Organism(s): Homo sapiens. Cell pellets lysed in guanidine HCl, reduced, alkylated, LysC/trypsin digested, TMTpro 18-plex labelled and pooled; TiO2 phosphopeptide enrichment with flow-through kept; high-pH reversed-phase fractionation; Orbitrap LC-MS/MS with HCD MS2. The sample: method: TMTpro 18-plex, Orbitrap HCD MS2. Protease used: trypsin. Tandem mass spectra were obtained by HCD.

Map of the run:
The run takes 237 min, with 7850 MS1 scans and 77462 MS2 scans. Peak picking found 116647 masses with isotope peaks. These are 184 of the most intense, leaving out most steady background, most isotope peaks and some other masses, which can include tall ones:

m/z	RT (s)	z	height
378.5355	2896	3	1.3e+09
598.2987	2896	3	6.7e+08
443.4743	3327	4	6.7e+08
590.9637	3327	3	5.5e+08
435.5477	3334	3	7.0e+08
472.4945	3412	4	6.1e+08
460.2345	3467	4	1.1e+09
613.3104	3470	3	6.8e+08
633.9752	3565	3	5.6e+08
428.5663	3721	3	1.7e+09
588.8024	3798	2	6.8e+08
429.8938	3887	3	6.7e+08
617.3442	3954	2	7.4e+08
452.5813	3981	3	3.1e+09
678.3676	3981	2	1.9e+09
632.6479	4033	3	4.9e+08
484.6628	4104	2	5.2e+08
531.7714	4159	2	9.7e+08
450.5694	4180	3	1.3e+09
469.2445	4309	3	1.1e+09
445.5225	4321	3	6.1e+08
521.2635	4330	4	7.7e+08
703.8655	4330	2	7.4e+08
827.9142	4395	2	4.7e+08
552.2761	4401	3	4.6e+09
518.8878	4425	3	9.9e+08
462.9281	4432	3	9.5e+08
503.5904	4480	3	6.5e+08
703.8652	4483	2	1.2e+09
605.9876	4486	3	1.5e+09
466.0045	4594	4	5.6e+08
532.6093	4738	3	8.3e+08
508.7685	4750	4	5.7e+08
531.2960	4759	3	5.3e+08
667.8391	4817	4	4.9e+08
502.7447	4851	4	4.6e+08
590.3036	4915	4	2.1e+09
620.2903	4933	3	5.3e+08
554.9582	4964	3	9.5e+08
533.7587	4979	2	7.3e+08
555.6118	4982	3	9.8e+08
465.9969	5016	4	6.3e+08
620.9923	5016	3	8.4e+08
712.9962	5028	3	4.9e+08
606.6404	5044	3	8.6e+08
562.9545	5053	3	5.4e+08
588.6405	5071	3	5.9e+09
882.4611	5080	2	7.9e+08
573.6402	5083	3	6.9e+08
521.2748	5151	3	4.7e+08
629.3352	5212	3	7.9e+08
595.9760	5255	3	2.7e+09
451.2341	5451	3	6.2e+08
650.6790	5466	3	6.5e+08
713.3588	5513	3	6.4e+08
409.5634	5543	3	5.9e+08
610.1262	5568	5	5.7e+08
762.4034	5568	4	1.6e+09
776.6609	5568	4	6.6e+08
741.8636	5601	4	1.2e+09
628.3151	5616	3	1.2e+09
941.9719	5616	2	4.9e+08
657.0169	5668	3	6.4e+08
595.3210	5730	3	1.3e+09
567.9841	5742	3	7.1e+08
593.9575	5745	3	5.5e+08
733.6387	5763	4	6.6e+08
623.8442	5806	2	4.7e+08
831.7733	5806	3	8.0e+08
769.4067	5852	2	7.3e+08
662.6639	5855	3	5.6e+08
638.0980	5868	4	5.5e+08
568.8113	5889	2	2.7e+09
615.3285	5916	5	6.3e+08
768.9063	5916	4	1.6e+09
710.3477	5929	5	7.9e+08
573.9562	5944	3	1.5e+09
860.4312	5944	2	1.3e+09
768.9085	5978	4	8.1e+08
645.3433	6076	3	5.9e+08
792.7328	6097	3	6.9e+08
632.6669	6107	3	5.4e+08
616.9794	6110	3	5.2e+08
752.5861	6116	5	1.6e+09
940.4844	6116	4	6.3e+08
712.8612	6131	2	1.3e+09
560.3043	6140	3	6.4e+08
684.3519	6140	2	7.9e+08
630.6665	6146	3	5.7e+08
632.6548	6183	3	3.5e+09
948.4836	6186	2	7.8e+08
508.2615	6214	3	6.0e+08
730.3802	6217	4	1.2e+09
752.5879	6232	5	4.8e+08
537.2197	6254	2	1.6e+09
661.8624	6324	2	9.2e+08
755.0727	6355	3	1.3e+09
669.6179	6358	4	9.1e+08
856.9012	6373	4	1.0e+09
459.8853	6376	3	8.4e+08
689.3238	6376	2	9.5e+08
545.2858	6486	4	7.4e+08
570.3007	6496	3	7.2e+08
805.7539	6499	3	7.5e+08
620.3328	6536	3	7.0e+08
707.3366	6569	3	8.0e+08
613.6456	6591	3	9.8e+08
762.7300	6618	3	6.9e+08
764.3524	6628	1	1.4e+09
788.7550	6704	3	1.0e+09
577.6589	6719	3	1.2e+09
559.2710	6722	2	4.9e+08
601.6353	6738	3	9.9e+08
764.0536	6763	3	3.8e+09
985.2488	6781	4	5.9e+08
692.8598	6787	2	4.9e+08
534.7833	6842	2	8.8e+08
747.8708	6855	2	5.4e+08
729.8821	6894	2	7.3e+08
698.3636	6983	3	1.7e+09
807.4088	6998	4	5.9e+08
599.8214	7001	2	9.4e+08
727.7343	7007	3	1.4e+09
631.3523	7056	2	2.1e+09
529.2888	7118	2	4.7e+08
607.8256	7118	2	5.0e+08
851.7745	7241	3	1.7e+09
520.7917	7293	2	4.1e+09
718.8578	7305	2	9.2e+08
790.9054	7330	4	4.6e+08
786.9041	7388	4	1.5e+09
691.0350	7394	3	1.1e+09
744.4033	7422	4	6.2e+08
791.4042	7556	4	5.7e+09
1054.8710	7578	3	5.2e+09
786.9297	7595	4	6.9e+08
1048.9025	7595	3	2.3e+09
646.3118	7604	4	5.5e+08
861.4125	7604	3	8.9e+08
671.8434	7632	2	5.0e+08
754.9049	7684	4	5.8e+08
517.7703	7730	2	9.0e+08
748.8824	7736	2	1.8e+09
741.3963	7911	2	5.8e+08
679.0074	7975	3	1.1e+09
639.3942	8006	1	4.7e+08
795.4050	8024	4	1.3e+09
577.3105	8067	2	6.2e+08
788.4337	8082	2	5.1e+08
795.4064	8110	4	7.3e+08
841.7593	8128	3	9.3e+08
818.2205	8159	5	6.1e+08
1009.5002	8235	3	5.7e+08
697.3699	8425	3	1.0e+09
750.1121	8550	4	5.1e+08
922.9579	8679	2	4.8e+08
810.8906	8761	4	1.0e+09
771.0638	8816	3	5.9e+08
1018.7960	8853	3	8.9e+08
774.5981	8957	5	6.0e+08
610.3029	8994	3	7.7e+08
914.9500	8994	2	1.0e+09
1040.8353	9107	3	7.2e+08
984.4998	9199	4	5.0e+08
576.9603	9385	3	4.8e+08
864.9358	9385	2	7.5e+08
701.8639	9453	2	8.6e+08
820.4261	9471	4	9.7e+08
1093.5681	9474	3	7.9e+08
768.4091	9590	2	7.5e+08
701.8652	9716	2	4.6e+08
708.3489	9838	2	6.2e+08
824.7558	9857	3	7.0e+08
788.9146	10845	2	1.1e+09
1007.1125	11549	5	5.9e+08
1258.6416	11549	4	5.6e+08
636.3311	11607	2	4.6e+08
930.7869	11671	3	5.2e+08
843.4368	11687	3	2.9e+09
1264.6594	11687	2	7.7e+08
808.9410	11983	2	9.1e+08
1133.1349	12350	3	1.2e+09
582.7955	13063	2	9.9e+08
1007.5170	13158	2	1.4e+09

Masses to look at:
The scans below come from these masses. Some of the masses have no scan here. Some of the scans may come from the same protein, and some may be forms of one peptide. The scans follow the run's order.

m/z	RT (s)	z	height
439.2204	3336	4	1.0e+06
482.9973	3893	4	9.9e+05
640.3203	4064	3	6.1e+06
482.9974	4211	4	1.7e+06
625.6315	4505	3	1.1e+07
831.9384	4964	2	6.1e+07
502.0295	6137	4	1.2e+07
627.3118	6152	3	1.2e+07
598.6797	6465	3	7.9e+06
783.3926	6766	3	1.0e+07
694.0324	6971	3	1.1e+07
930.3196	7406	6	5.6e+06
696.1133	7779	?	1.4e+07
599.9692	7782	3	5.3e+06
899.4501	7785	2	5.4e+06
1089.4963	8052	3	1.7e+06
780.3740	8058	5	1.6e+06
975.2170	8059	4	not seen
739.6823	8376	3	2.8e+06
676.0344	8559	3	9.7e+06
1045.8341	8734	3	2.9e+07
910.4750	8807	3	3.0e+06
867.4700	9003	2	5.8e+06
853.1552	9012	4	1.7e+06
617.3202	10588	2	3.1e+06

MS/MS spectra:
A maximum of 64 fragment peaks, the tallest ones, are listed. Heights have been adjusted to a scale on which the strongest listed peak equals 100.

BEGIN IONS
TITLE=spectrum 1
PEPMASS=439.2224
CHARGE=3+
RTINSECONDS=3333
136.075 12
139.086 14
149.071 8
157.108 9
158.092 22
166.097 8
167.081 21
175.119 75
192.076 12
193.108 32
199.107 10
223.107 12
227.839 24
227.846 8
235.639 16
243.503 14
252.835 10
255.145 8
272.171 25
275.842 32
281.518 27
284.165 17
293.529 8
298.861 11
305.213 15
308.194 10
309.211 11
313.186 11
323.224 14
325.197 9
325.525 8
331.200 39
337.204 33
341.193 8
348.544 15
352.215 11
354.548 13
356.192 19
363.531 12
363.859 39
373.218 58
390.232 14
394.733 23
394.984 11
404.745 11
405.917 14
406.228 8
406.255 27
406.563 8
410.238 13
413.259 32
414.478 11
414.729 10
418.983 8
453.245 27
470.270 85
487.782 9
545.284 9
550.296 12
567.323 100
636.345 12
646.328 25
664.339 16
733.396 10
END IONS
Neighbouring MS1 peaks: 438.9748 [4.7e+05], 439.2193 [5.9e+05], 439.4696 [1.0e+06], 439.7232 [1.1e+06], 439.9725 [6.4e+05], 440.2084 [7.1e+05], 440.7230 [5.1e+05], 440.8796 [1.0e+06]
Peptide call: no reliable match

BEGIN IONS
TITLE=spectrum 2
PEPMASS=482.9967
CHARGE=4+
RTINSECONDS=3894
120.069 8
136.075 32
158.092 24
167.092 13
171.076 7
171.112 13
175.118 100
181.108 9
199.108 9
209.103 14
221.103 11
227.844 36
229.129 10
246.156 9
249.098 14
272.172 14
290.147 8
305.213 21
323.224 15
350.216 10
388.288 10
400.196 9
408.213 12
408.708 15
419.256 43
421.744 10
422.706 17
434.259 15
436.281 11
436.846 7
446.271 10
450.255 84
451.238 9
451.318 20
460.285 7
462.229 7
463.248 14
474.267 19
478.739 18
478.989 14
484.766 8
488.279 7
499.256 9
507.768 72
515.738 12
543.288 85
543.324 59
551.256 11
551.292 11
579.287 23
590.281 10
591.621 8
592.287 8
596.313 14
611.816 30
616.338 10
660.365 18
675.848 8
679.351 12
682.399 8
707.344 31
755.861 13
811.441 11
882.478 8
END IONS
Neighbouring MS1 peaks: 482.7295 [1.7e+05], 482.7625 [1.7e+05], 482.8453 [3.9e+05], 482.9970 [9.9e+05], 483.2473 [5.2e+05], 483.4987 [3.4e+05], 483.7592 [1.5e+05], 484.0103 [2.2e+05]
Peptide call: (+304.21)-NC(+57.02)QHAN(+0.98)AERPTVAR
Assignment confidence: 99%
Alternative assignments: none in contention
Peaks accounted for: 175.118: y(1)+ | 543.288: y(10)++ | 450.255: y(8)++ | 507.768: y(9)++ | 543.324: y(5)+ | 419.256: b(1)+ | 707.344: b(3)+ | 611.816: y(11)++ | 158.092: y(1)-NH3+ | 579.287: b(2)+ | 305.213: cleaved tag | 478.739: p-NH3++++ | 422.706: b(4)++ | 209.103: internal HA | 478.989: p-NH3++++ M+1 | 171.112: internal VA | 755.861: y(13)++ | 515.738: b(6)++ | 408.213: y(11)+++ | 679.351: a(3)+ | 811.441: y(7)-NH3+ | 551.292: a(2)+ | 551.256: b(7)++ | 229.129: y(2)-NH3+ | 350.216: y(6)++ | 446.271: y(4)+ | 246.156: y(2)+ | 181.108: internal HA-CO | 499.256: y(9)-NH3++ | 199.108: internal PT | 675.848: y(12)++ | 682.399: y(6)-NH3+ | 882.478: y(8)-NH3+

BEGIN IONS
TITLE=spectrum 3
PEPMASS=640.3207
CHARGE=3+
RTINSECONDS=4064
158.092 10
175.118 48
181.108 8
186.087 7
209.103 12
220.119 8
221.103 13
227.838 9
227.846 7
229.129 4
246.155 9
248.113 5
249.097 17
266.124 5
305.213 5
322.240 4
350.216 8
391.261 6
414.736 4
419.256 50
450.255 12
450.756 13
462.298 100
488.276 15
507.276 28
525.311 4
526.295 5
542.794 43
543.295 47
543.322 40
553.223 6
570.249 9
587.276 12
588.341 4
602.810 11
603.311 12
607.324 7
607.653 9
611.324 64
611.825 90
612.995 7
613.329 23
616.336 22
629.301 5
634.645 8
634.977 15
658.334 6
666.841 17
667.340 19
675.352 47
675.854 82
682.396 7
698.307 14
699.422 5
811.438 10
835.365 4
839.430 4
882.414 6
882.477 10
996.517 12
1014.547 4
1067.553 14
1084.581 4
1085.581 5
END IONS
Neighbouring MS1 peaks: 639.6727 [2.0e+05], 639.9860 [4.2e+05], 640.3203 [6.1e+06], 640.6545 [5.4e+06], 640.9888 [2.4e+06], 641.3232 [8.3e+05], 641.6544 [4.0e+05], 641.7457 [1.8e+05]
Compared with scan 2, this peptide measures about 10.02 Da lighter. Recurring here: scan 2's b(1)+, y(1)+, y(2)+, y(5)+, y(6)++ and y(8)++.
Peptide call: (+304.21)-NC(+47.98)QHANAERPTVAR
Assignment confidence: 90%
Alternative assignments: none in contention
Peaks accounted for: 611.825: y(11)++ M+1 | 611.324: y(11)++ | 419.256: b(1)+ | 175.118: y(1)+ | 675.352: y(12)++ | 543.295: y(10)++ M+1 | 542.794: y(10)++ | 543.322: y(5)+ | 507.276: y(9)++ | 667.340: y(12)-NH3++ M+1 | 666.841: y(12)-NH3++ | 634.977: p-NH3+++ M+1 | 698.307: b(3)+ | 1067.553: y(10)-NH3+ | 450.756: y(8)++ M+1 | 603.311: y(11)-NH3++ M+1 | 450.255: y(8)++ | 209.103: internal HA | 996.517: y(9)-NH3+ | 602.810: y(11)-NH3++ | 811.438: y(7)-NH3+ | 882.477: y(8)-NH3+ | 158.092: y(1)-NH3+ | 246.155: y(2)+ | 570.249: b(2)+ | 634.645: p-NH3+++ | 181.108: internal HA-CO | 350.216: y(6)++ | 186.087: internal AN | 682.396: y(6)-NH3+ | 391.261: a(1)+ | 553.223: b(2)-NH3+ | 1085.581: y(10)+ M+1 | 305.213: cleaved tag | 526.295: y(5)-NH3+ | 699.422: y(6)+ | 266.124: internal QH | 414.736: y(7)++ | 1084.581: y(10)+ | 835.365: b(4)+ | 525.311: y(5)-H2O+ | 229.129: y(2)-NH3+

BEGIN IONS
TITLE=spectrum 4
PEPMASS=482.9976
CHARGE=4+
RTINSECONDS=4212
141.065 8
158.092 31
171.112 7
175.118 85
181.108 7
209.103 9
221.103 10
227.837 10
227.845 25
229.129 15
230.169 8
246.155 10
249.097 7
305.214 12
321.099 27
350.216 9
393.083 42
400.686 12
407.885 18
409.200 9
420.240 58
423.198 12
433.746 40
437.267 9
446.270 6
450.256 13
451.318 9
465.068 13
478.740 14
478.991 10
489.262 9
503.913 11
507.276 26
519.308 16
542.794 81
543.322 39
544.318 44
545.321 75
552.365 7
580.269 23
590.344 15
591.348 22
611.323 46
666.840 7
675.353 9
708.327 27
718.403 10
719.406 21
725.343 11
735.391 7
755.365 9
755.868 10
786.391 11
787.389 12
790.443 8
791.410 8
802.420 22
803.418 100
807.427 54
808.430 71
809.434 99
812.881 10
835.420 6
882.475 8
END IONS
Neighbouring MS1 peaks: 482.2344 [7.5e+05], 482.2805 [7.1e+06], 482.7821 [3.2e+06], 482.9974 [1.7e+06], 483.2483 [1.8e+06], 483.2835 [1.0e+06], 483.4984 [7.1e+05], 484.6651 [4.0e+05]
Same precursor as scan 2, but 5 min later. A modification may sit on another residue here, which would move the fragments between the two sites. Shared peaks include that scan's y(1)+, y(2)+, y(4)+, y(5)+, y(6)++ and y(8)++.
Peptide call: (+304.21)-N(+0.98)C(+57.02)QHANAERPTVAR
Assignment confidence: 99%
Alternative assignments: none in contention
Peaks accounted for: 175.118: y(1)+ | 542.794: y(10)++ | 420.240: b(1)+ | 611.323: y(11)++ | 543.322: y(5)+ | 158.092: y(1)-NH3+ | 708.327: b(3)+ | 507.276: y(9)++ | 580.269: b(2)+ | 407.885: y(11)+++ | 229.129: y(2)-NH3+ | 478.740: p-NH3++++ | 450.256: y(8)++ | 305.214: cleaved tag | 423.198: b(4)++ | 503.913: y(13)+++ | 478.991: p-NH3++++ M+1 | 246.155: y(2)+ | 755.868: y(13)++ M+1 | 755.365: y(13)++ | 350.216: y(6)++ | 675.353: y(12)++ | 882.475: y(8)-NH3+ | 666.840: y(12)-NH3++ | 446.270: y(4)+

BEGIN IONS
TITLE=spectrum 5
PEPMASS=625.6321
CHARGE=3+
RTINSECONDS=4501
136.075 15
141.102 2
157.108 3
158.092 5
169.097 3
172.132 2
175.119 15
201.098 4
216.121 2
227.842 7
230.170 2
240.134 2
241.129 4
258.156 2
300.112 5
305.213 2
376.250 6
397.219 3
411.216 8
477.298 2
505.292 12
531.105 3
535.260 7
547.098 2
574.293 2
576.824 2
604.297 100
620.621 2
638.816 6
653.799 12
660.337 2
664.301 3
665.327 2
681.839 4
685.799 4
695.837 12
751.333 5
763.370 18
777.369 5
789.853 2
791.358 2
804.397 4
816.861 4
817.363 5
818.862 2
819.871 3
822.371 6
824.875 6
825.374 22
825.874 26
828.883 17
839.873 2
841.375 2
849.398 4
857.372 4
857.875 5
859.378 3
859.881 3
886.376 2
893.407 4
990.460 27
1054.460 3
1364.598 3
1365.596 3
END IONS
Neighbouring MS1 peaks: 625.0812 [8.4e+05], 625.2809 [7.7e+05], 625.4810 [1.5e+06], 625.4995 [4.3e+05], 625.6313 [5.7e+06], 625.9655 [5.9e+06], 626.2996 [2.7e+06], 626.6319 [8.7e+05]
Peptide call: (+304.21)-AEC(+57.02)RPAASENYM(+15.99)R
Assignment confidence: 99%
Alternative assignments: none in contention
Peaks accounted for: 604.297: p-CH4SO+++ | 990.460: y(9)-CH4SO+ | 136.075: imm. Y | 175.119: y(1)+ | 695.837: b(10)++ | 505.292: b(2)+ | 653.799: y(11)-CH4SO++ | 411.216: b(4)++ | 535.260: y(4)-CH4SO+ | 638.816: b(9)++ | 376.250: b(1)+ | 822.371: y(7)-CH4SO+ | 751.333: y(6)-CH4SO+ | 158.092: y(1)-NH3+ | 777.369: b(11)++ | 804.397: b(4)-NH3+ | 893.407: y(8)-CH4SO+ | 685.799: y(11)++ | 1054.460: y(9)+ | 664.301: y(5)-CH4SO+ | 157.108: y(1)-H2O+ | 305.213: cleaved tag | 574.293: b(8)++ | 258.156: y(2)-CH4SO+ | 240.134: internal PAA | 886.376: y(7)+ | 477.298: a(2)+ | 665.327: b(3)+

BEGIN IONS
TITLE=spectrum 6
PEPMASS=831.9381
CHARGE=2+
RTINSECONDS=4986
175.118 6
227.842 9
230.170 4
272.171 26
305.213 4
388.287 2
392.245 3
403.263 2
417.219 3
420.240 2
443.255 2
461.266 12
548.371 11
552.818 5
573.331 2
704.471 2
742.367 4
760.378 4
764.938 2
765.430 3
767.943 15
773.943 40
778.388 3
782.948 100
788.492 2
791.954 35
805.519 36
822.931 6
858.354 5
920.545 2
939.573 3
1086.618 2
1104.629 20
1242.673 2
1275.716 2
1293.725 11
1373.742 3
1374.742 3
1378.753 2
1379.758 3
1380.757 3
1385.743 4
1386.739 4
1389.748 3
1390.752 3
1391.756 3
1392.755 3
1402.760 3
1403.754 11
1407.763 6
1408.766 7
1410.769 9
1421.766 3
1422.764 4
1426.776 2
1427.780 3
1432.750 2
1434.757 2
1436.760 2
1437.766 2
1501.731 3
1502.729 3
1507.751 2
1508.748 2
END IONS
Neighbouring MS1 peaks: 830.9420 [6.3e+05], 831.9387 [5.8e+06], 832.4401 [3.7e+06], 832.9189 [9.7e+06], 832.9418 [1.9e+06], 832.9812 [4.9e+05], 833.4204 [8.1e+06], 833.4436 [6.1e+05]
Peptide call: (+304.21)-SS(+79.97)PSDTRPK(+304.21)
Assignment confidence: 99%
Alternative assignments: none in contention
Peaks accounted for: 782.948: p-H3PO4++ | 805.519: y(4)+ | 1104.629: y(7)+ | 461.266: b(2)-H3PO4+ | 548.371: y(2)+ | 822.931: p-H2O++ | 552.818: y(7)++ | 858.354: b(5)+ | 305.213: cleaved tag | 760.378: b(5)-H3PO4+ | 392.245: b(1)+ | 788.492: y(4)-NH3+ | 403.263: y(4)++ | 704.471: y(3)+ | 920.545: y(5)+ | 1086.618: y(7)-H2O+

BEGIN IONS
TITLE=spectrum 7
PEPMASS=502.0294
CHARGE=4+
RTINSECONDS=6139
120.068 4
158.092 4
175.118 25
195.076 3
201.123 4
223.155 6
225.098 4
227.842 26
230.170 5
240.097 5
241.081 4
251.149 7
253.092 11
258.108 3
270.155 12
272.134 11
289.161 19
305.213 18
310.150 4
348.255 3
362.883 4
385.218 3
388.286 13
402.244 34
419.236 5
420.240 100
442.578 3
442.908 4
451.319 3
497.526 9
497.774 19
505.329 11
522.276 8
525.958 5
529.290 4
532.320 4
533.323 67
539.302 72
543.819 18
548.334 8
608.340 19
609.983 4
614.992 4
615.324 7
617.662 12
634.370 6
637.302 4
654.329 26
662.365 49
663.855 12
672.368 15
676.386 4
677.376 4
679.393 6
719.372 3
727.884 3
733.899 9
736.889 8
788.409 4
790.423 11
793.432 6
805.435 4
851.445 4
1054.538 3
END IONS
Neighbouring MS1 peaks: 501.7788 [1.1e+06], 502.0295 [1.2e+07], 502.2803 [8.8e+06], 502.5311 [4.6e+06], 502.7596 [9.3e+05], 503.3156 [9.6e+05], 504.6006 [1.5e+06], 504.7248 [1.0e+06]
Peptide call: (+304.21)-DLEQEK(+304.21)DHLNR
Assignment confidence: 99%
Alternative assignments: none in contention
Peaks accounted for: 420.240: b(1)+ | 539.302: y(4)+ | 533.323: b(2)+ | 662.365: b(3)+ | 402.244: y(3)+ | 654.329: y(5)+ | 175.118: y(1)+ | 608.340: y(7)++ | 497.774: p-NH3++++ | 289.161: y(2)+ | 543.819: y(6)++ | 305.213: cleaved tag | 672.368: y(8)++ | 663.855: y(8)-NH3++ | 270.155: y(4)++ | 272.134: y(2)-NH3+ | 505.329: a(2)+ | 790.423: b(4)+ | 253.092: internal DH | 497.526: p-H2O++++ | 733.899: b(7)++ | 548.334: internal K(+304.21)D | 736.889: y(9)++ | 522.276: y(4)-NH3+ | 251.149: internal HL | 634.370: a(3)+ | 223.155: internal HL-CO | 793.432: y(10)++ | 240.097: internal EQ-H2O | 529.290: y(10)+++ | 637.302: y(5)-NH3+ | 158.092: y(1)-NH3+ | 225.098: internal DH-CO | 676.386: b(6)++ | 805.435: internal QEK(+304.21)D | 362.883: y(6)+++ | 677.376: internal EK(+304.21)D | 727.884: y(9)-H2O++ | 385.218: y(3)-NH3+ | 258.108: internal EQ

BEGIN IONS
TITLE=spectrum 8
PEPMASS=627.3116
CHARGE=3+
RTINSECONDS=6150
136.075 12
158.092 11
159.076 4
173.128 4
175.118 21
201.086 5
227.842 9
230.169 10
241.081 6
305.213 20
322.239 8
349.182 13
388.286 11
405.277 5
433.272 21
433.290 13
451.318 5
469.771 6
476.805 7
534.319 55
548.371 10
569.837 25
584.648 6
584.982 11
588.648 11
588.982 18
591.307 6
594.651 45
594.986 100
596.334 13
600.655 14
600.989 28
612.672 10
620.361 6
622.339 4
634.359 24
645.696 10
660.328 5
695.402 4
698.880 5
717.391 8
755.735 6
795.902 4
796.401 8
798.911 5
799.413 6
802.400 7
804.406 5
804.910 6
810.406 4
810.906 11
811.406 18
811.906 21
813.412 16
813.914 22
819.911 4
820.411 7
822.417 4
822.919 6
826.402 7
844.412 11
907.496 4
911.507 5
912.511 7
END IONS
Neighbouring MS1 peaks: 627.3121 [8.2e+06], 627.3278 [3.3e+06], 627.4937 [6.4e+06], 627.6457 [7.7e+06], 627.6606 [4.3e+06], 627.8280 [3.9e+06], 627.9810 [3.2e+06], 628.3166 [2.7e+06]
Peptide call: (+304.21)-QYVSRPSS(+79.97)LESSR
Assignment confidence: 85%
Alternative assignments: (+304.21)-QYVSRPS(+79.97)SLESSR (prob. 10%)
Localization is not certain.
Peaks accounted for under the best match: 594.651: p-H3PO4+++ | 433.272: b(1)+ | 175.118: y(1)+ | 305.213: cleaved tag | 349.182: y(3)+ | 596.334: b(2)+ | 136.075: imm. Y | 844.412: y(8)-H3PO4+ | 158.092: y(1)-NH3+ | 717.391: b(10)-H3PO4++ | 591.307: y(5)+ | 469.771: b(5)++ | 405.277: a(1)+ | 660.328: y(6)-H3PO4+ | 695.402: b(3)+

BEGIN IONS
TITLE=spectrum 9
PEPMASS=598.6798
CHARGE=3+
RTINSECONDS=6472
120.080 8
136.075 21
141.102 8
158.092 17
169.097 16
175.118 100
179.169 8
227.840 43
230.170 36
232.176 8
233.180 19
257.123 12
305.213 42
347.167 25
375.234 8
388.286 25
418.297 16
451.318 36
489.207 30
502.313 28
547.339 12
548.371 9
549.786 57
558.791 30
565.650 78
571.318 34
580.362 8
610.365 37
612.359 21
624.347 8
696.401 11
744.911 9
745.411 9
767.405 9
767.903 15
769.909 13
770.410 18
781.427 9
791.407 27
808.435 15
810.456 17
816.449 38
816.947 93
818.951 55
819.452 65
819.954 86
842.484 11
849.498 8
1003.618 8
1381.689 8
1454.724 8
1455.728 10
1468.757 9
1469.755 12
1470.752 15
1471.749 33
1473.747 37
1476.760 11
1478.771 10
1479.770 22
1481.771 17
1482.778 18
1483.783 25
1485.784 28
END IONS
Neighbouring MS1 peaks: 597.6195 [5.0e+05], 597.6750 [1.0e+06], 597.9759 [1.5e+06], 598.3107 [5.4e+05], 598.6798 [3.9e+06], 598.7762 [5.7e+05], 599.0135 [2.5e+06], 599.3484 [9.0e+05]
Peptide call: (+304.21)-LEEDK(+304.21)PAVER
Assignment confidence: 99%
Alternative assignments: none in contention
Peaks accounted for: 175.118: y(1)+ | 305.213: cleaved tag | 571.318: y(5)+ | 502.313: y(6)++ | 791.407: b(4)+ | 612.359: b(5)++ | 158.092: y(1)-NH3+ | 810.456: b(9)++ | 418.297: b(1)+ | 547.339: b(2)+ | 696.401: b(7)++ | 1003.618: y(6)+ | 624.347: y(8)++

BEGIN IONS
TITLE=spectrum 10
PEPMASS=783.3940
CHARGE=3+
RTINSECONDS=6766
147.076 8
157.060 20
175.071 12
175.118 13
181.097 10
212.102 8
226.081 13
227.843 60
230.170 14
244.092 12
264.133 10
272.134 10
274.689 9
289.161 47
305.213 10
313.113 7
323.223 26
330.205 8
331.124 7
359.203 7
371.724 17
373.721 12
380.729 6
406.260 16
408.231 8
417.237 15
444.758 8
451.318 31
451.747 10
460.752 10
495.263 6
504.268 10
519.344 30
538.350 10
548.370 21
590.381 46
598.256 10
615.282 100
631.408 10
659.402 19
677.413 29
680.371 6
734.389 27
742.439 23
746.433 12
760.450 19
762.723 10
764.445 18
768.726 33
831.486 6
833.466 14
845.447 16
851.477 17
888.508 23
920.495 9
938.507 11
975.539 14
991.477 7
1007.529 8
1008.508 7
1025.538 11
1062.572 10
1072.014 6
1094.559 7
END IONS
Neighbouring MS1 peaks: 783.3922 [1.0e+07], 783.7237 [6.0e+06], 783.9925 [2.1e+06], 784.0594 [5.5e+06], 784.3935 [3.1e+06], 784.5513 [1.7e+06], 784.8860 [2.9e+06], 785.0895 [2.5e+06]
Peptide call: (+304.21)-NM(+15.99)PGLSAATLASLGGTS(+79.97)SRR isolated at M+1
Assignment confidence: 15%
Alternative assignments: (+304.21)-NM(+15.99)PGLSAATLASLGGTSS(+79.97)RR isolated at M+1 (prob. 15%); (+304.21)-NM(+15.99)PGLSAATLASLGGT(+79.97)SSRR isolated at M+1 (prob. 5%)
Localization is not certain.
Peaks accounted for under the best match: 833.466: b(5)+ | 175.118: y(1)+ | 451.747: y(9)-H3PO4++ | 1062.572: b(8)+ | 305.213: cleaved tag | 920.495: b(6)+ | 408.231: y(8)-H3PO4++

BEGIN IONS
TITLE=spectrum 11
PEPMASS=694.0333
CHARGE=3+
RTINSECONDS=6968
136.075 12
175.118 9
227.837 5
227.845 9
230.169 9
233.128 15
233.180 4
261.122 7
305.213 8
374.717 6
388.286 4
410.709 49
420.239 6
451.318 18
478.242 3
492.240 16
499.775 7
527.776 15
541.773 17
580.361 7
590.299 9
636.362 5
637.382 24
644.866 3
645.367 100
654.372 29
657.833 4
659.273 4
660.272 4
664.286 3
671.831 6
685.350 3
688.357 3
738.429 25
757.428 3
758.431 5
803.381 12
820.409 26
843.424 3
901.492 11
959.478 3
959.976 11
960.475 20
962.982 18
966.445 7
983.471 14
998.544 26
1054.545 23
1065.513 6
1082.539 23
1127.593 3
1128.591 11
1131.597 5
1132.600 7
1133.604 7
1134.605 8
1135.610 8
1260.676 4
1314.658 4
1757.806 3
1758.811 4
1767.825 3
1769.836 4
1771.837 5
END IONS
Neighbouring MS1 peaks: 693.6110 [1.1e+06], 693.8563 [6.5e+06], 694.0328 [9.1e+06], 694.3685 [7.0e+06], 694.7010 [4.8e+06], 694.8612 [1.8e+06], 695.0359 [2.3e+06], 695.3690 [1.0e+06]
Peptide call: (+304.21)-DREDYVPYTGEK(+304.21)
Assignment confidence: 99%
Alternative assignments: none in contention
Peaks accounted for: 410.709: b(4)++ | 820.409: b(4)+ | 998.544: y(6)+ | 738.429: y(4)+ | 637.382: y(3)+ | 1054.545: a(6)+ | 1082.539: b(6)+ | 451.318: y(1)+ | 541.773: b(6)++ | 492.240: b(5)++ | 233.128: internal PY-CO | 983.471: b(5)+ | 803.381: b(4)-NH3+ | 136.075: imm. Y | 901.492: y(5)+ | 590.299: b(7)++ | 305.213: cleaved tag | 261.122: internal PY | 966.445: b(5)-NH3+ | 499.775: y(6)++ | 580.361: y(2)+ | 671.831: b(8)++ | 420.239: b(1)+ | 1065.513: b(6)-NH3+ | 1260.676: y(8)+ | 688.357: y(9)++

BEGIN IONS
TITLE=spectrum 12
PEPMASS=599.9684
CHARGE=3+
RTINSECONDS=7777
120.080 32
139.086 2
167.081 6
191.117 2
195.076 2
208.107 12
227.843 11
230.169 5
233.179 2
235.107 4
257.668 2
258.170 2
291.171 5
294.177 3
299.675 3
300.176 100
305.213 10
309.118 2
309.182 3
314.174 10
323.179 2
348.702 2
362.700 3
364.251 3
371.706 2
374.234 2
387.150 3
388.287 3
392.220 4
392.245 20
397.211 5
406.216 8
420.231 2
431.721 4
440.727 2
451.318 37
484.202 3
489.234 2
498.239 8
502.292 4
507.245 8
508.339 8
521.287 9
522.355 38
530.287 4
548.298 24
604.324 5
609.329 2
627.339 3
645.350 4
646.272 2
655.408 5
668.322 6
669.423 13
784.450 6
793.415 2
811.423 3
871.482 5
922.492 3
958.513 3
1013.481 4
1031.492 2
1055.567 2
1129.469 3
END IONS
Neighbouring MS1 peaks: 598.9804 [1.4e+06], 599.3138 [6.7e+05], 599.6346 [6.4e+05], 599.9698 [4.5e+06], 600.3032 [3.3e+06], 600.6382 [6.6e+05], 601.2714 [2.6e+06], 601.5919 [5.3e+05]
Peptide call: (+304.21)-SSS(+79.97)PPSSDFAK(+304.21)
Assignment confidence: 80%
Alternative assignments: (+304.21)-SS(+79.97)SPPSSDFAK(+304.21) (prob. 20%)
Localization is not certain.
Peaks accounted for under the best match: 522.355: y(2)+ | 451.318: y(1)+ | 120.080: imm. F | 548.298: b(3)-H3PO4+ | 392.245: b(1)+ | 669.423: y(3)+ | 305.213: cleaved tag | 784.450: y(4)+ | 871.482: y(5)+ | 645.350: b(4)-H3PO4+ | 958.513: y(6)+ | 387.150: internal PSSD | 1129.469: b(8)+ | 484.202: internal PPSSD | 364.251: a(1)+ | 1055.567: y(7)+ | 1031.492: b(8)-H3PO4+ | 646.272: b(3)+

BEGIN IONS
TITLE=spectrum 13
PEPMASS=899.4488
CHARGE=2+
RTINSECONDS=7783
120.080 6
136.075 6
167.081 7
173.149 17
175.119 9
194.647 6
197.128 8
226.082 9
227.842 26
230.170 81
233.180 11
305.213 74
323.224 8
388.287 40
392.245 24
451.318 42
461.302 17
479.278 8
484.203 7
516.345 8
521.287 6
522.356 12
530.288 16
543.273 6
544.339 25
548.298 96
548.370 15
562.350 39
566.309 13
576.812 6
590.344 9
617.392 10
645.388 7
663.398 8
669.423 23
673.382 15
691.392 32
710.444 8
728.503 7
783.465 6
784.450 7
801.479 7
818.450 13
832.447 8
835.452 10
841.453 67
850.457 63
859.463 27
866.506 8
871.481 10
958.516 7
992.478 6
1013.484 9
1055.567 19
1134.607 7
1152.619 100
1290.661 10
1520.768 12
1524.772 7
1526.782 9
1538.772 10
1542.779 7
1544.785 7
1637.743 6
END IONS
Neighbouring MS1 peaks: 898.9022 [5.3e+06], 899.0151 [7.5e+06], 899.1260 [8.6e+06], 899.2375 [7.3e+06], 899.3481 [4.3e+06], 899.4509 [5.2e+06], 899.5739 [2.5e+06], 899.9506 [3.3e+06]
Peptide call: (+304.21)-SSS(+79.97)PPSSDFAK(+304.21)
Assignment confidence: 99%
Alternative assignments: none in contention
Peaks accounted for: 1152.619: y(8)+ | 548.298: b(3)-H3PO4+ | 305.213: cleaved tag | 850.457: p-H3PO4++ | 451.318: y(1)+ | 392.245: b(1)+ | 669.423: y(3)+ | 1055.567: y(7)+ | 522.356: y(2)+ | 871.481: y(5)+ | 479.278: b(2)+ | 484.203: internal PPSSD | 1134.607: y(8)-H2O+ | 784.450: y(4)+ | 958.516: y(6)+ | 576.812: y(8)++ | 120.080: imm. F

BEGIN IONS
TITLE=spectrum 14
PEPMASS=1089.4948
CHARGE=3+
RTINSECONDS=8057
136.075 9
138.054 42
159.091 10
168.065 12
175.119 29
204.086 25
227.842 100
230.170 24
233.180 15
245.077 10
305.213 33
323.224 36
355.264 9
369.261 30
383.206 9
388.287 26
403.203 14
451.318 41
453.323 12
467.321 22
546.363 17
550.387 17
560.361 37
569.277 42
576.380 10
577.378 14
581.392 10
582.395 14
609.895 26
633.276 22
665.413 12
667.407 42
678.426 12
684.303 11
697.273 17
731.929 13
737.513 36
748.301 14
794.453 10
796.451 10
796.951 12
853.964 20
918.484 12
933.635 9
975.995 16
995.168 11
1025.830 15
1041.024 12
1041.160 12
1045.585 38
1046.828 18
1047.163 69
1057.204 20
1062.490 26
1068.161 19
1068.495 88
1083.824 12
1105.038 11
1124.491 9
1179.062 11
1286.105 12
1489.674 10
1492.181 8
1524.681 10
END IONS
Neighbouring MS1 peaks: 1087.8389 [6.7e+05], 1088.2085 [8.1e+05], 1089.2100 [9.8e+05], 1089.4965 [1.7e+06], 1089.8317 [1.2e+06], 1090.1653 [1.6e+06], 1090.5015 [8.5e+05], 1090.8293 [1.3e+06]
Peptide call: (+304.21)-K(+304.21)PVWVDEEDEDEEM(+15.99)VDMM(+31.99)NNR
Assignment confidence: 50%
Alternative assignments: (+304.21)-K(+304.21)PVWVDEEDEDEEM(+15.99)VDM(+31.99)MNNR (prob. 35%)
Localization is not certain.
Peaks accounted for under the best match: 667.407: b(6)++ | 560.361: b(4)++ | 737.513: b(1)+ | 305.213: cleaved tag | 369.261: b(1)++ | 175.119: y(1)+ | 609.895: b(5)++ | 467.321: b(3)++ | 853.964: b(9)++ | 1068.161: p-CH4SO+++ | 697.273: y(5)+ | 975.995: b(11)++ | 403.203: y(3)+ | 731.929: b(7)++ | 918.484: b(10)++ | 796.951: b(8)++ M+1 | 1083.824: p-NH3+++ | 1105.038: b(13)++ | 1489.674: b(19)++ | 796.451: b(8)++ | 159.091: imm. W | 383.206: internal PVW | 933.635: b(3)+

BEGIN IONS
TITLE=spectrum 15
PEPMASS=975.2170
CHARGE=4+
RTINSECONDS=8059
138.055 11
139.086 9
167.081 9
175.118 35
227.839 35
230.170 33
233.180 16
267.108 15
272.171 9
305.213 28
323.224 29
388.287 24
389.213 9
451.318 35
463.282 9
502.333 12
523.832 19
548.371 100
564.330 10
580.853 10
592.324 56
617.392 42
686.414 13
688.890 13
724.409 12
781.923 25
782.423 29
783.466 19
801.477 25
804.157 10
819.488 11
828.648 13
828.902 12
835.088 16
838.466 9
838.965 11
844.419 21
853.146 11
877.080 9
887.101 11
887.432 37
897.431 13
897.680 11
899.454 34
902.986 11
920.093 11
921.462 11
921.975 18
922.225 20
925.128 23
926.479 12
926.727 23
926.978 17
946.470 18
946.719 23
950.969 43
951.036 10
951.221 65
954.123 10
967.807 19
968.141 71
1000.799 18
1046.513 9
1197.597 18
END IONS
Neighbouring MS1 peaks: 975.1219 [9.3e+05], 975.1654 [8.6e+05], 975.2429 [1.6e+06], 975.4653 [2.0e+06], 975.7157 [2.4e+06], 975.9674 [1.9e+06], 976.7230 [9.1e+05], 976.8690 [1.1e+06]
Peptide call: (+304.21)-K(+304.21)TAHNSEADLEES(+79.97)FNEHELEPSS(+79.97)PK(+304.21)
Assignment confidence: 90%
Alternative assignments: none in contention
Peaks accounted for: 548.371: y(2)+ | 617.392: y(3)-H3PO4+ | 451.318: y(1)+ | 899.454: y(5)+ | 782.423: b(9)++ M+1 | 305.213: cleaved tag | 781.923: b(9)++ | 801.477: y(5)-H3PO4+ | 523.832: b(4)++ | 688.890: b(7)++ | 724.409: b(8)++ | 838.965: b(10)++ M+1 | 902.986: b(11)++ | 580.853: b(5)++ | 838.466: b(10)++

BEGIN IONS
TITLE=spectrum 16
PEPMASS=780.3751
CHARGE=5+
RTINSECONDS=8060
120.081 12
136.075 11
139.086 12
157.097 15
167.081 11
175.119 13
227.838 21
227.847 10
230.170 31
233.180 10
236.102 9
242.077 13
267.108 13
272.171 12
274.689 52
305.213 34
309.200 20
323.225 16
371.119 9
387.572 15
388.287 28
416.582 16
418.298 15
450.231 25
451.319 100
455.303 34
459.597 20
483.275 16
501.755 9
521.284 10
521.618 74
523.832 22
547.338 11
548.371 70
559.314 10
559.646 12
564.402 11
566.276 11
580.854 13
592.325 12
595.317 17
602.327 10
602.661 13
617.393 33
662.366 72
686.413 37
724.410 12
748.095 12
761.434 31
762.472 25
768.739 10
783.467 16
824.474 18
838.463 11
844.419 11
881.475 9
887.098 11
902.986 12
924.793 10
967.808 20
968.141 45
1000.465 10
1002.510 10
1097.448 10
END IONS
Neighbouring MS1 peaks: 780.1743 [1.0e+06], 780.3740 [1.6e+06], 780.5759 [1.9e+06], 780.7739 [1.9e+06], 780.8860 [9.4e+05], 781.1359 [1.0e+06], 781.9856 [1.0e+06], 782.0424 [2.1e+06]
Same neutral mass as scan 15, in a different charge state and at about the same time. Shared peaks include scan 15's b(4)++, b(5)++, b(8)++, b(10)++, b(11)++, y(1)+ and y(2)+.
Peptide call: (+304.21)-K(+304.21)TAHNSEADLEES(+79.97)FNEHELEPSS(+79.97)PK(+304.21)
Assignment confidence: 70%
Alternative assignments: (+304.21)-K(+304.21)TAHNSEADLEESFNEHELEPS(+79.97)S(+79.97)PK(+304.21) (prob. 25%)
Localization is not certain.
Peaks accounted for under the best match: 451.319: y(1)+ | 521.618: b(9)+++ | 548.371: y(2)+ | 274.689: y(2)++ | 305.213: cleaved tag | 455.303: b(3)++ | 617.393: y(3)-H3PO4+ | 450.231: y(5)++ | 523.832: b(4)++ | 309.200: y(3)-H3PO4++ | 459.597: b(7)+++ | 483.275: b(8)+++ | 416.582: b(6)+++ | 387.572: b(5)+++ | 580.854: b(5)++ | 602.661: b(11)+++ M+1 | 267.108: internal EH | 120.081: imm. F | 559.646: b(10)+++ M+1 | 902.986: b(11)++ | 724.410: b(8)++ | 838.463: b(10)++ | 602.327: b(11)+++ | 559.314: b(10)+++ | 1000.465: b(20)+++

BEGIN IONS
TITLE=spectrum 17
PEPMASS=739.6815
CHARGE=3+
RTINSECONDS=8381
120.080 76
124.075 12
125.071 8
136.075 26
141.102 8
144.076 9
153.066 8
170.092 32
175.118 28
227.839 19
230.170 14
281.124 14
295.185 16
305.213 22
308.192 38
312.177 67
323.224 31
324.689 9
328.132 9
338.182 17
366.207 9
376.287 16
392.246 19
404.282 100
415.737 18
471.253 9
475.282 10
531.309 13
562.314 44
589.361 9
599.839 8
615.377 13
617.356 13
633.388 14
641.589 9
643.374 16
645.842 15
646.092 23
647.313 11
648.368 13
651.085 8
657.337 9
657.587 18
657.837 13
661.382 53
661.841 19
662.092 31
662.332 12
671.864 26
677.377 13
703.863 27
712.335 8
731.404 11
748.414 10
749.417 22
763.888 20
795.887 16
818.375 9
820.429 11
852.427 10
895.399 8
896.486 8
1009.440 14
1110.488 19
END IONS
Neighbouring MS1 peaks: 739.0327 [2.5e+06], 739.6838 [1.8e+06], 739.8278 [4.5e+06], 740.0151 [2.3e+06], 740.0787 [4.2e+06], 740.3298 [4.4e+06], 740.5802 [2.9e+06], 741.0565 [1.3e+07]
Peptide call: (+304.21)-VPM(+15.99)TFITNS(+79.97)NGEVDHR
Assignment confidence: 98%
Alternative assignments: none in contention
Peaks accounted for: 404.282: b(1)+ | 120.080: imm. F | 312.177: y(2)+ | 175.118: y(1)+ | 305.213: cleaved tag | 749.417: b(4)+ | 1110.488: y(10)-H3PO4+ | 376.287: a(1)+ | 1009.440: y(9)-H3PO4+ | 648.368: b(3)+ | 731.404: b(4)-H2O+ | 896.486: b(5)+ | 895.399: y(8)-H3PO4+ | 712.335: y(6)+
Apparently also in the isolation window: (+304.21)-VDSAATSGYEIGNPPDYR (3+, m/z 739.36): 338.182: y(2)+ | 647.313: y(5)+ | 677.377: b(4)+ | 748.414: b(5)+ | 818.375: y(7)+

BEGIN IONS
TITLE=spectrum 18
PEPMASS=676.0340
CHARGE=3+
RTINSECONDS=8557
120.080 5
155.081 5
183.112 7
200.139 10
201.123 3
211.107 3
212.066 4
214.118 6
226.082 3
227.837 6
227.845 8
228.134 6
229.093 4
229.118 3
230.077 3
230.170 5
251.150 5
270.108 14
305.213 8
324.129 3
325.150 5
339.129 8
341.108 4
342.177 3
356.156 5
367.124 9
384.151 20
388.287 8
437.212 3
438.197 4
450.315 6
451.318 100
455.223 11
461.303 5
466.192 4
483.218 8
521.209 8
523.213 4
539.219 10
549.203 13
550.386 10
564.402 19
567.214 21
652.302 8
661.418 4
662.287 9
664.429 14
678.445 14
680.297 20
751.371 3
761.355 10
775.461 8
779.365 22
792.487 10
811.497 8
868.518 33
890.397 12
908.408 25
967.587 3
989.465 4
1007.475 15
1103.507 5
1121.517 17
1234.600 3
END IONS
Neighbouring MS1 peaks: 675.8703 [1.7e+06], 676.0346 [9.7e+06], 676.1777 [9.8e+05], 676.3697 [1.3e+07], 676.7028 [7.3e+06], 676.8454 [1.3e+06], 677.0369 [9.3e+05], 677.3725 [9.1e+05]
Peptide call: ENDAHLVEVNLNNIK(+304.21)
Assignment confidence: 99%
Alternative assignments: none in contention
Peaks accounted for: 451.318: y(1)+ | 908.408: b(8)+ | 779.365: b(7)+ | 567.214: b(5)+ | 680.297: b(6)+ | 564.402: y(2)+ | 1121.517: b(10)+ | 1007.475: b(9)+ | 678.445: y(3)+ | 549.203: b(5)-H2O+ | 890.397: b(8)-H2O+ | 761.355: b(7)-H2O+ | 539.219: a(5)+ | 200.139: internal NL-CO | 792.487: y(4)+ | 662.287: b(6)-H2O+ | 305.213: cleaved tag | 652.302: a(6)+ | 775.461: y(4)-NH3+ | 214.118: internal VN | 228.134: internal NL | 251.150: internal HL | 1103.507: b(10)-H2O+ | 229.093: internal NN | 989.465: b(9)-H2O+ | 341.108: b(3)-H2O+ | 661.418: y(3)-NH3+ | 230.077: internal ND | 1234.600: b(11)+ | 226.082: b(2)-H2O+ | 201.123: internal VE-CO | 342.177: internal NLN | 324.129: internal DAH | 229.118: internal VE | 751.371: a(7)+ | 437.212: internal DAHL | 211.107: internal VE-H2O

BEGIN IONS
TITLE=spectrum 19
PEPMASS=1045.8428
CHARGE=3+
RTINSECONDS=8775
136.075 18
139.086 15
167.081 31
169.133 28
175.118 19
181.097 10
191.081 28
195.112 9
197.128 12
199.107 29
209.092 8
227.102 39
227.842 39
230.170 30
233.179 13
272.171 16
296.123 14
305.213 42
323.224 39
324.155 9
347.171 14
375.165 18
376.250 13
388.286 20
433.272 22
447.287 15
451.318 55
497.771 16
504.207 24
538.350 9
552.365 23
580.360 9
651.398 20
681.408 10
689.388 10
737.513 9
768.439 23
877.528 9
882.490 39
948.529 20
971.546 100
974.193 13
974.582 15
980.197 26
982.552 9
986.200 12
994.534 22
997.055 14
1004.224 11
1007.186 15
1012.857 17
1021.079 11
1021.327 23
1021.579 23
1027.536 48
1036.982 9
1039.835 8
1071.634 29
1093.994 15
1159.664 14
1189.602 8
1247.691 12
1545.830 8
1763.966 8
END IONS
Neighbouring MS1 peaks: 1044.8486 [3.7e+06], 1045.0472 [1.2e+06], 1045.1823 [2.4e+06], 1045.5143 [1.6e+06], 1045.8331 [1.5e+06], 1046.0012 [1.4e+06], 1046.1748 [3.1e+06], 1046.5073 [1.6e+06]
Peptide call: (+304.21)-K(+304.21)WSLEDDDDDEDDPAEAEK(+304.21) isolated at M+1
Assignment confidence: 80%
Alternative assignments: none in contention
Peaks accounted for: 451.318: y(1)+ | 305.213: cleaved tag | 948.529: y(6)+ | 651.398: y(3)+ | 1093.994: b(13)++ | 580.360: y(2)+ | 737.513: b(1)+ | 1039.835: p-NH3+++

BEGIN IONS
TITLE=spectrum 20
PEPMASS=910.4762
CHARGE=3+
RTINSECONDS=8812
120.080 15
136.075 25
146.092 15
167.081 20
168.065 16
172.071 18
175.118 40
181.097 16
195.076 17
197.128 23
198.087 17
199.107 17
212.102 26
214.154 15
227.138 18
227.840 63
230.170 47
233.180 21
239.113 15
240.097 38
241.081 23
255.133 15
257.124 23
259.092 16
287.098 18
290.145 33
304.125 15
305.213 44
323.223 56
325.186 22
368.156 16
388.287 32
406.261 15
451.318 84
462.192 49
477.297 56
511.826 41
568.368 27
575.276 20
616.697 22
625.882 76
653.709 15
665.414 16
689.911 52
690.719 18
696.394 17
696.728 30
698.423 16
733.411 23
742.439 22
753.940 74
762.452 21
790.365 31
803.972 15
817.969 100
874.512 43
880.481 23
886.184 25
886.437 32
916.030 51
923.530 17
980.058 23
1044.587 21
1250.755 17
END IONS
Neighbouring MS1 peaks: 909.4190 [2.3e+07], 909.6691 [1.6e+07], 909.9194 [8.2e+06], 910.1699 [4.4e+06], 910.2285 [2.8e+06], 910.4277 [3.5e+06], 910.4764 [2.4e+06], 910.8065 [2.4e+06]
Peptide call: (+304.21)-GK(+304.21)VEIDQQQLT(+79.97)QQQLNGN
Assignment confidence: 99%
Alternative assignments: none in contention
Peaks accounted for: 817.969: b(9)++ | 625.882: b(6)++ | 753.940: b(8)++ | 689.911: b(7)++ | 916.030: b(11)-H3PO4++ | 305.213: cleaved tag | 874.512: b(10)++ | 511.826: b(4)++ | 568.368: b(5)++ | 980.058: b(12)-H3PO4++ | 172.071: y(2)-H2O+ | 287.098: y(3)-NH3+ | 1250.755: b(6)+ | 304.125: y(3)+

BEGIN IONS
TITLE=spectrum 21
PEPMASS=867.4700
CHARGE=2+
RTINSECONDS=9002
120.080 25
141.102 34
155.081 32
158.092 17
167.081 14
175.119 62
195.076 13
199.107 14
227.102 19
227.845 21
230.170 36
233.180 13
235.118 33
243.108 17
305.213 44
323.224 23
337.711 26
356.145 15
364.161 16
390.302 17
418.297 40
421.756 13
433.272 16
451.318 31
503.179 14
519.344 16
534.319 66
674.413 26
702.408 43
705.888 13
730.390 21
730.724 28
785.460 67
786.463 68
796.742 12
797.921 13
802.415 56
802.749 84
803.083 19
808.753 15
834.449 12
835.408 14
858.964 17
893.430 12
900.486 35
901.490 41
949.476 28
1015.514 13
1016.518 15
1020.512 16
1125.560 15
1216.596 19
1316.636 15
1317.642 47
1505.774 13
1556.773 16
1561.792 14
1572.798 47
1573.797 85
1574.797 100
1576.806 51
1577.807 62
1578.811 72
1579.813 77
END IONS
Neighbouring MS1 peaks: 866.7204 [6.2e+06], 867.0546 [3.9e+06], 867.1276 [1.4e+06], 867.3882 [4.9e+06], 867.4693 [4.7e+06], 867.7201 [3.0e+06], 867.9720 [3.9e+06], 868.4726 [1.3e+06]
Peptide call: (+304.21)-LTAEDDALNQIAR
Assignment confidence: 99%
Alternative assignments: none in contention
Peaks accounted for: 786.463: y(7)+ M+1 | 785.460: y(7)+ | 175.119: y(1)+ | 305.213: cleaved tag | 418.297: b(1)+ | 900.486: y(8)+ | 949.476: b(6)+ | 158.092: y(1)-NH3+ | 390.302: a(1)+ | 1020.512: b(7)+ | 519.344: b(2)+ | 1016.518: y(9)+ M+1 | 1316.636: y(12)+ | 1015.514: y(9)+ | 834.449: b(5)+

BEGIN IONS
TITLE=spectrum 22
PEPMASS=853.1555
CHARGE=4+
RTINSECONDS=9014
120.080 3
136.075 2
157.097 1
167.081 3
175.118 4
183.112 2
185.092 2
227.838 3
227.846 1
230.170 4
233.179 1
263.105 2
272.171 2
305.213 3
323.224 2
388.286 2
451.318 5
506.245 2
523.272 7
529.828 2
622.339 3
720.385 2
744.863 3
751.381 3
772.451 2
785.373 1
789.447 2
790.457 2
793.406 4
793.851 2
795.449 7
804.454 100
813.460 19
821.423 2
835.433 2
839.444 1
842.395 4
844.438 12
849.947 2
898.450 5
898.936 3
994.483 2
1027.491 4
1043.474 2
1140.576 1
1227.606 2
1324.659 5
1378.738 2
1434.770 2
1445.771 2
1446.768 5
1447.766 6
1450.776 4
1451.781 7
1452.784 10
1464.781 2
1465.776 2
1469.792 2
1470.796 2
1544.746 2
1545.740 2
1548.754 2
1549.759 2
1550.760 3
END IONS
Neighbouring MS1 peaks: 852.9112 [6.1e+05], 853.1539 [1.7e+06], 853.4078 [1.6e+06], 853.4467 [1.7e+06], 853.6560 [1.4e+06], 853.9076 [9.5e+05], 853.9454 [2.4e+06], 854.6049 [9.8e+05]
Peptide call: (+304.21)-TK(+304.21)GYNS(+79.97)DDNLC(+57.02)EPSLEFEVPNHR
Assignment confidence: 95%
Alternative assignments: none in contention
Peaks accounted for: 523.272: y(4)+ | 1324.659: y(11)+ | 898.450: y(7)+ | 175.118: y(1)+ | 1027.491: y(8)+ | 793.406: b(9)-H3PO4++ | 842.395: b(9)++ | 622.339: y(5)+ | 305.213: cleaved tag | 751.381: y(6)+ | 898.936: b(10)++ | 120.080: imm. F | 1043.474: b(12)++ | 849.947: b(10)-H3PO4++ | 994.483: b(12)-H3PO4++ | 136.075: imm. Y | 506.245: y(4)-NH3+ | 529.828: b(4)++ | 1227.606: y(10)+ | 785.373: b(8)++ | 1140.576: y(9)+

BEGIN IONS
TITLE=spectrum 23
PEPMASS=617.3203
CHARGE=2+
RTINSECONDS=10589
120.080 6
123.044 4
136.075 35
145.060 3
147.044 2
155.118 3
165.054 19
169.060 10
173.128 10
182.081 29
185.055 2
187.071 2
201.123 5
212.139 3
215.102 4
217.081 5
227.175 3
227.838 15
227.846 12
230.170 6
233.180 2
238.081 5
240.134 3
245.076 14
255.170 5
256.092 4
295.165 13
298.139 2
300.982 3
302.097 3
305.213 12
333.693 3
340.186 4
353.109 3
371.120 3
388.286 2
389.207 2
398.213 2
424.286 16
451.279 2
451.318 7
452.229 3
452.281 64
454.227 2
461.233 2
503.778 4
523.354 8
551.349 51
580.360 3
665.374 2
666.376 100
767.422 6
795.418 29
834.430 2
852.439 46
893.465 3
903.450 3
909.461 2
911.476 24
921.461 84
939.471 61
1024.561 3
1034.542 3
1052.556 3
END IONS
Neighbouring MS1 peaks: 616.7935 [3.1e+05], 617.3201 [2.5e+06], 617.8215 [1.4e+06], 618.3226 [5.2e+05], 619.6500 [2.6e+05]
Peptide call: (+304.21)-FVDEGSLY
Assignment confidence: 99%
Alternative assignments: none in contention
Peaks accounted for: 666.376: b(3)+ | 921.461: b(6)-H2O+ | 452.281: b(1)+ | 939.471: b(6)+ | 551.349: b(2)+ | 852.439: b(5)+ | 136.075: imm. Y | 795.418: b(4)+ | 182.081: y(1)+ | 911.476: a(6)+ | 424.286: a(1)+ | 245.076: internal DE | 295.165: y(2)+ | 305.213: cleaved tag | 173.128: internal SL-CO | 169.060: internal EG-H2O | 523.354: a(2)+ | 120.080: imm. F | 767.422: a(4)+ | 201.123: internal SL | 217.081: internal DE-CO | 215.102: internal VD | 1034.542: b(7)-H2O+ | 302.097: internal DEG | 1052.556: b(7)+ | 1024.561: a(7)+ | 145.060: internal GS | 187.071: internal EG | 834.430: b(5)-H2O+

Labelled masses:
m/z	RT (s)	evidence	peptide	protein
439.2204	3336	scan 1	unlabelled	-
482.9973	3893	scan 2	(+304.21)-NC(+57.02)QHAN(+0.98)AERPTVAR	UTP18
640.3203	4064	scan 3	(+304.21)-NC(+47.98)QHANAERPTVAR	UTP18
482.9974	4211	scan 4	(+304.21)-N(+0.98)C(+57.02)QHANAERPTVAR	UTP18
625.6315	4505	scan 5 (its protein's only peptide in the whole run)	(+304.21)-AEC(+57.02)RPAASENYM(+15.99)R	GTF2F2 (rests on one peptide)
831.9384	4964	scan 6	(+304.21)-SS(+79.97)PSDTRPK(+304.21)	PHF6
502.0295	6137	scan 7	(+304.21)-DLEQEK(+304.21)DHLNR	CCDC88C
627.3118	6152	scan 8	(+304.21)-QYVSRPSS(+79.97)LESSR (site uncertain)	CCDC88C
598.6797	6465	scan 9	(+304.21)-LEEDK(+304.21)PAVER	UTP18
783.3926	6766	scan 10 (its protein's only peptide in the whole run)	(+304.21)-NM(+15.99)PGLSAATLASLGGTS(+79.97)SRR isolated at M+1 (only a guess)	LRRFIP1 (or a close relative), if the peptide is right (rests on one peptide)
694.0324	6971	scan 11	(+304.21)-DREDYVPYTGEK(+304.21)	TMOD3
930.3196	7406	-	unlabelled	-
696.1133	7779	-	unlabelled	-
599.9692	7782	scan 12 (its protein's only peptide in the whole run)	(+304.21)-SSS(+79.97)PPSSDFAK(+304.21) (site uncertain)	NR1D2 (rests on one peptide)
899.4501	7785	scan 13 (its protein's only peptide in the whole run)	(+304.21)-SSS(+79.97)PPSSDFAK(+304.21)	NR1D2 (rests on one peptide)
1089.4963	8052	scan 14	(+304.21)-K(+304.21)PVWVDEEDEDEEM(+15.99)VDMM(+31.99)NNR (site uncertain)	UTP18
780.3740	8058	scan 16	(+304.21)-K(+304.21)TAHNSEADLEES(+79.97)FNEHELEPSS(+79.97)PK(+304.21) (site uncertain)	PHF6
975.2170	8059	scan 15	(+304.21)-K(+304.21)TAHNSEADLEES(+79.97)FNEHELEPSS(+79.97)PK(+304.21)	PHF6
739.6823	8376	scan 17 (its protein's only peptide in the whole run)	(+304.21)-VPM(+15.99)TFITNS(+79.97)NGEVDHR	ZNF281 (rests on one peptide)
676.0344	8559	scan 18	ENDAHLVEVNLNNIK(+304.21)	TMOD3
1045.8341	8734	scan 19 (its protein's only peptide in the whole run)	(+304.21)-K(+304.21)WSLEDDDDDEDDPAEAEK(+304.21) isolated at M+1 (uncertain)	DDX46, if the peptide is right (rests on one peptide)
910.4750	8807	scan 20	(+304.21)-GK(+304.21)VEIDQQQLT(+79.97)QQQLNGN	PHF6
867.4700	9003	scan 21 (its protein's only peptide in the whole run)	(+304.21)-LTAEDDALNQIAR	LRRFIP1 (rests on one peptide)
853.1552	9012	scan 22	(+304.21)-TK(+304.21)GYNS(+79.97)DDNLC(+57.02)EPSLEFEVPNHR	CCDC88C
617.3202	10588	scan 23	(+304.21)-FVDEGSLY	UTP18

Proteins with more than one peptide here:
- Scans 2, 3, 4, 9, 14 and 23: 4 peptides of U3 small nucleolar RNA-associated protein 18 homolog (UTP18, Q9Y5J1). These scans cover residues 80-89, 139-159, 240-253 and 420-427 of its 556 residues.
- Scans 6, 15, 16 and 20: 3 peptides of PHD finger protein 6 (PHF6, Q8IWS0). These scans cover residues 133-157, 203-211 and 348-365 of its 365 residues.
- Scans 7, 8 and 22: 3 peptides of Protein Daple (CCDC88C, Q9P219). These scans cover residues 558-568 and 1542-1577 of its 2028 residues.
- Scans 11 and 18: 2 peptides of Tropomodulin-3 (TMOD3, Q9NYL9). These scans cover residues 82-93 and 195-209 of its 352 residues.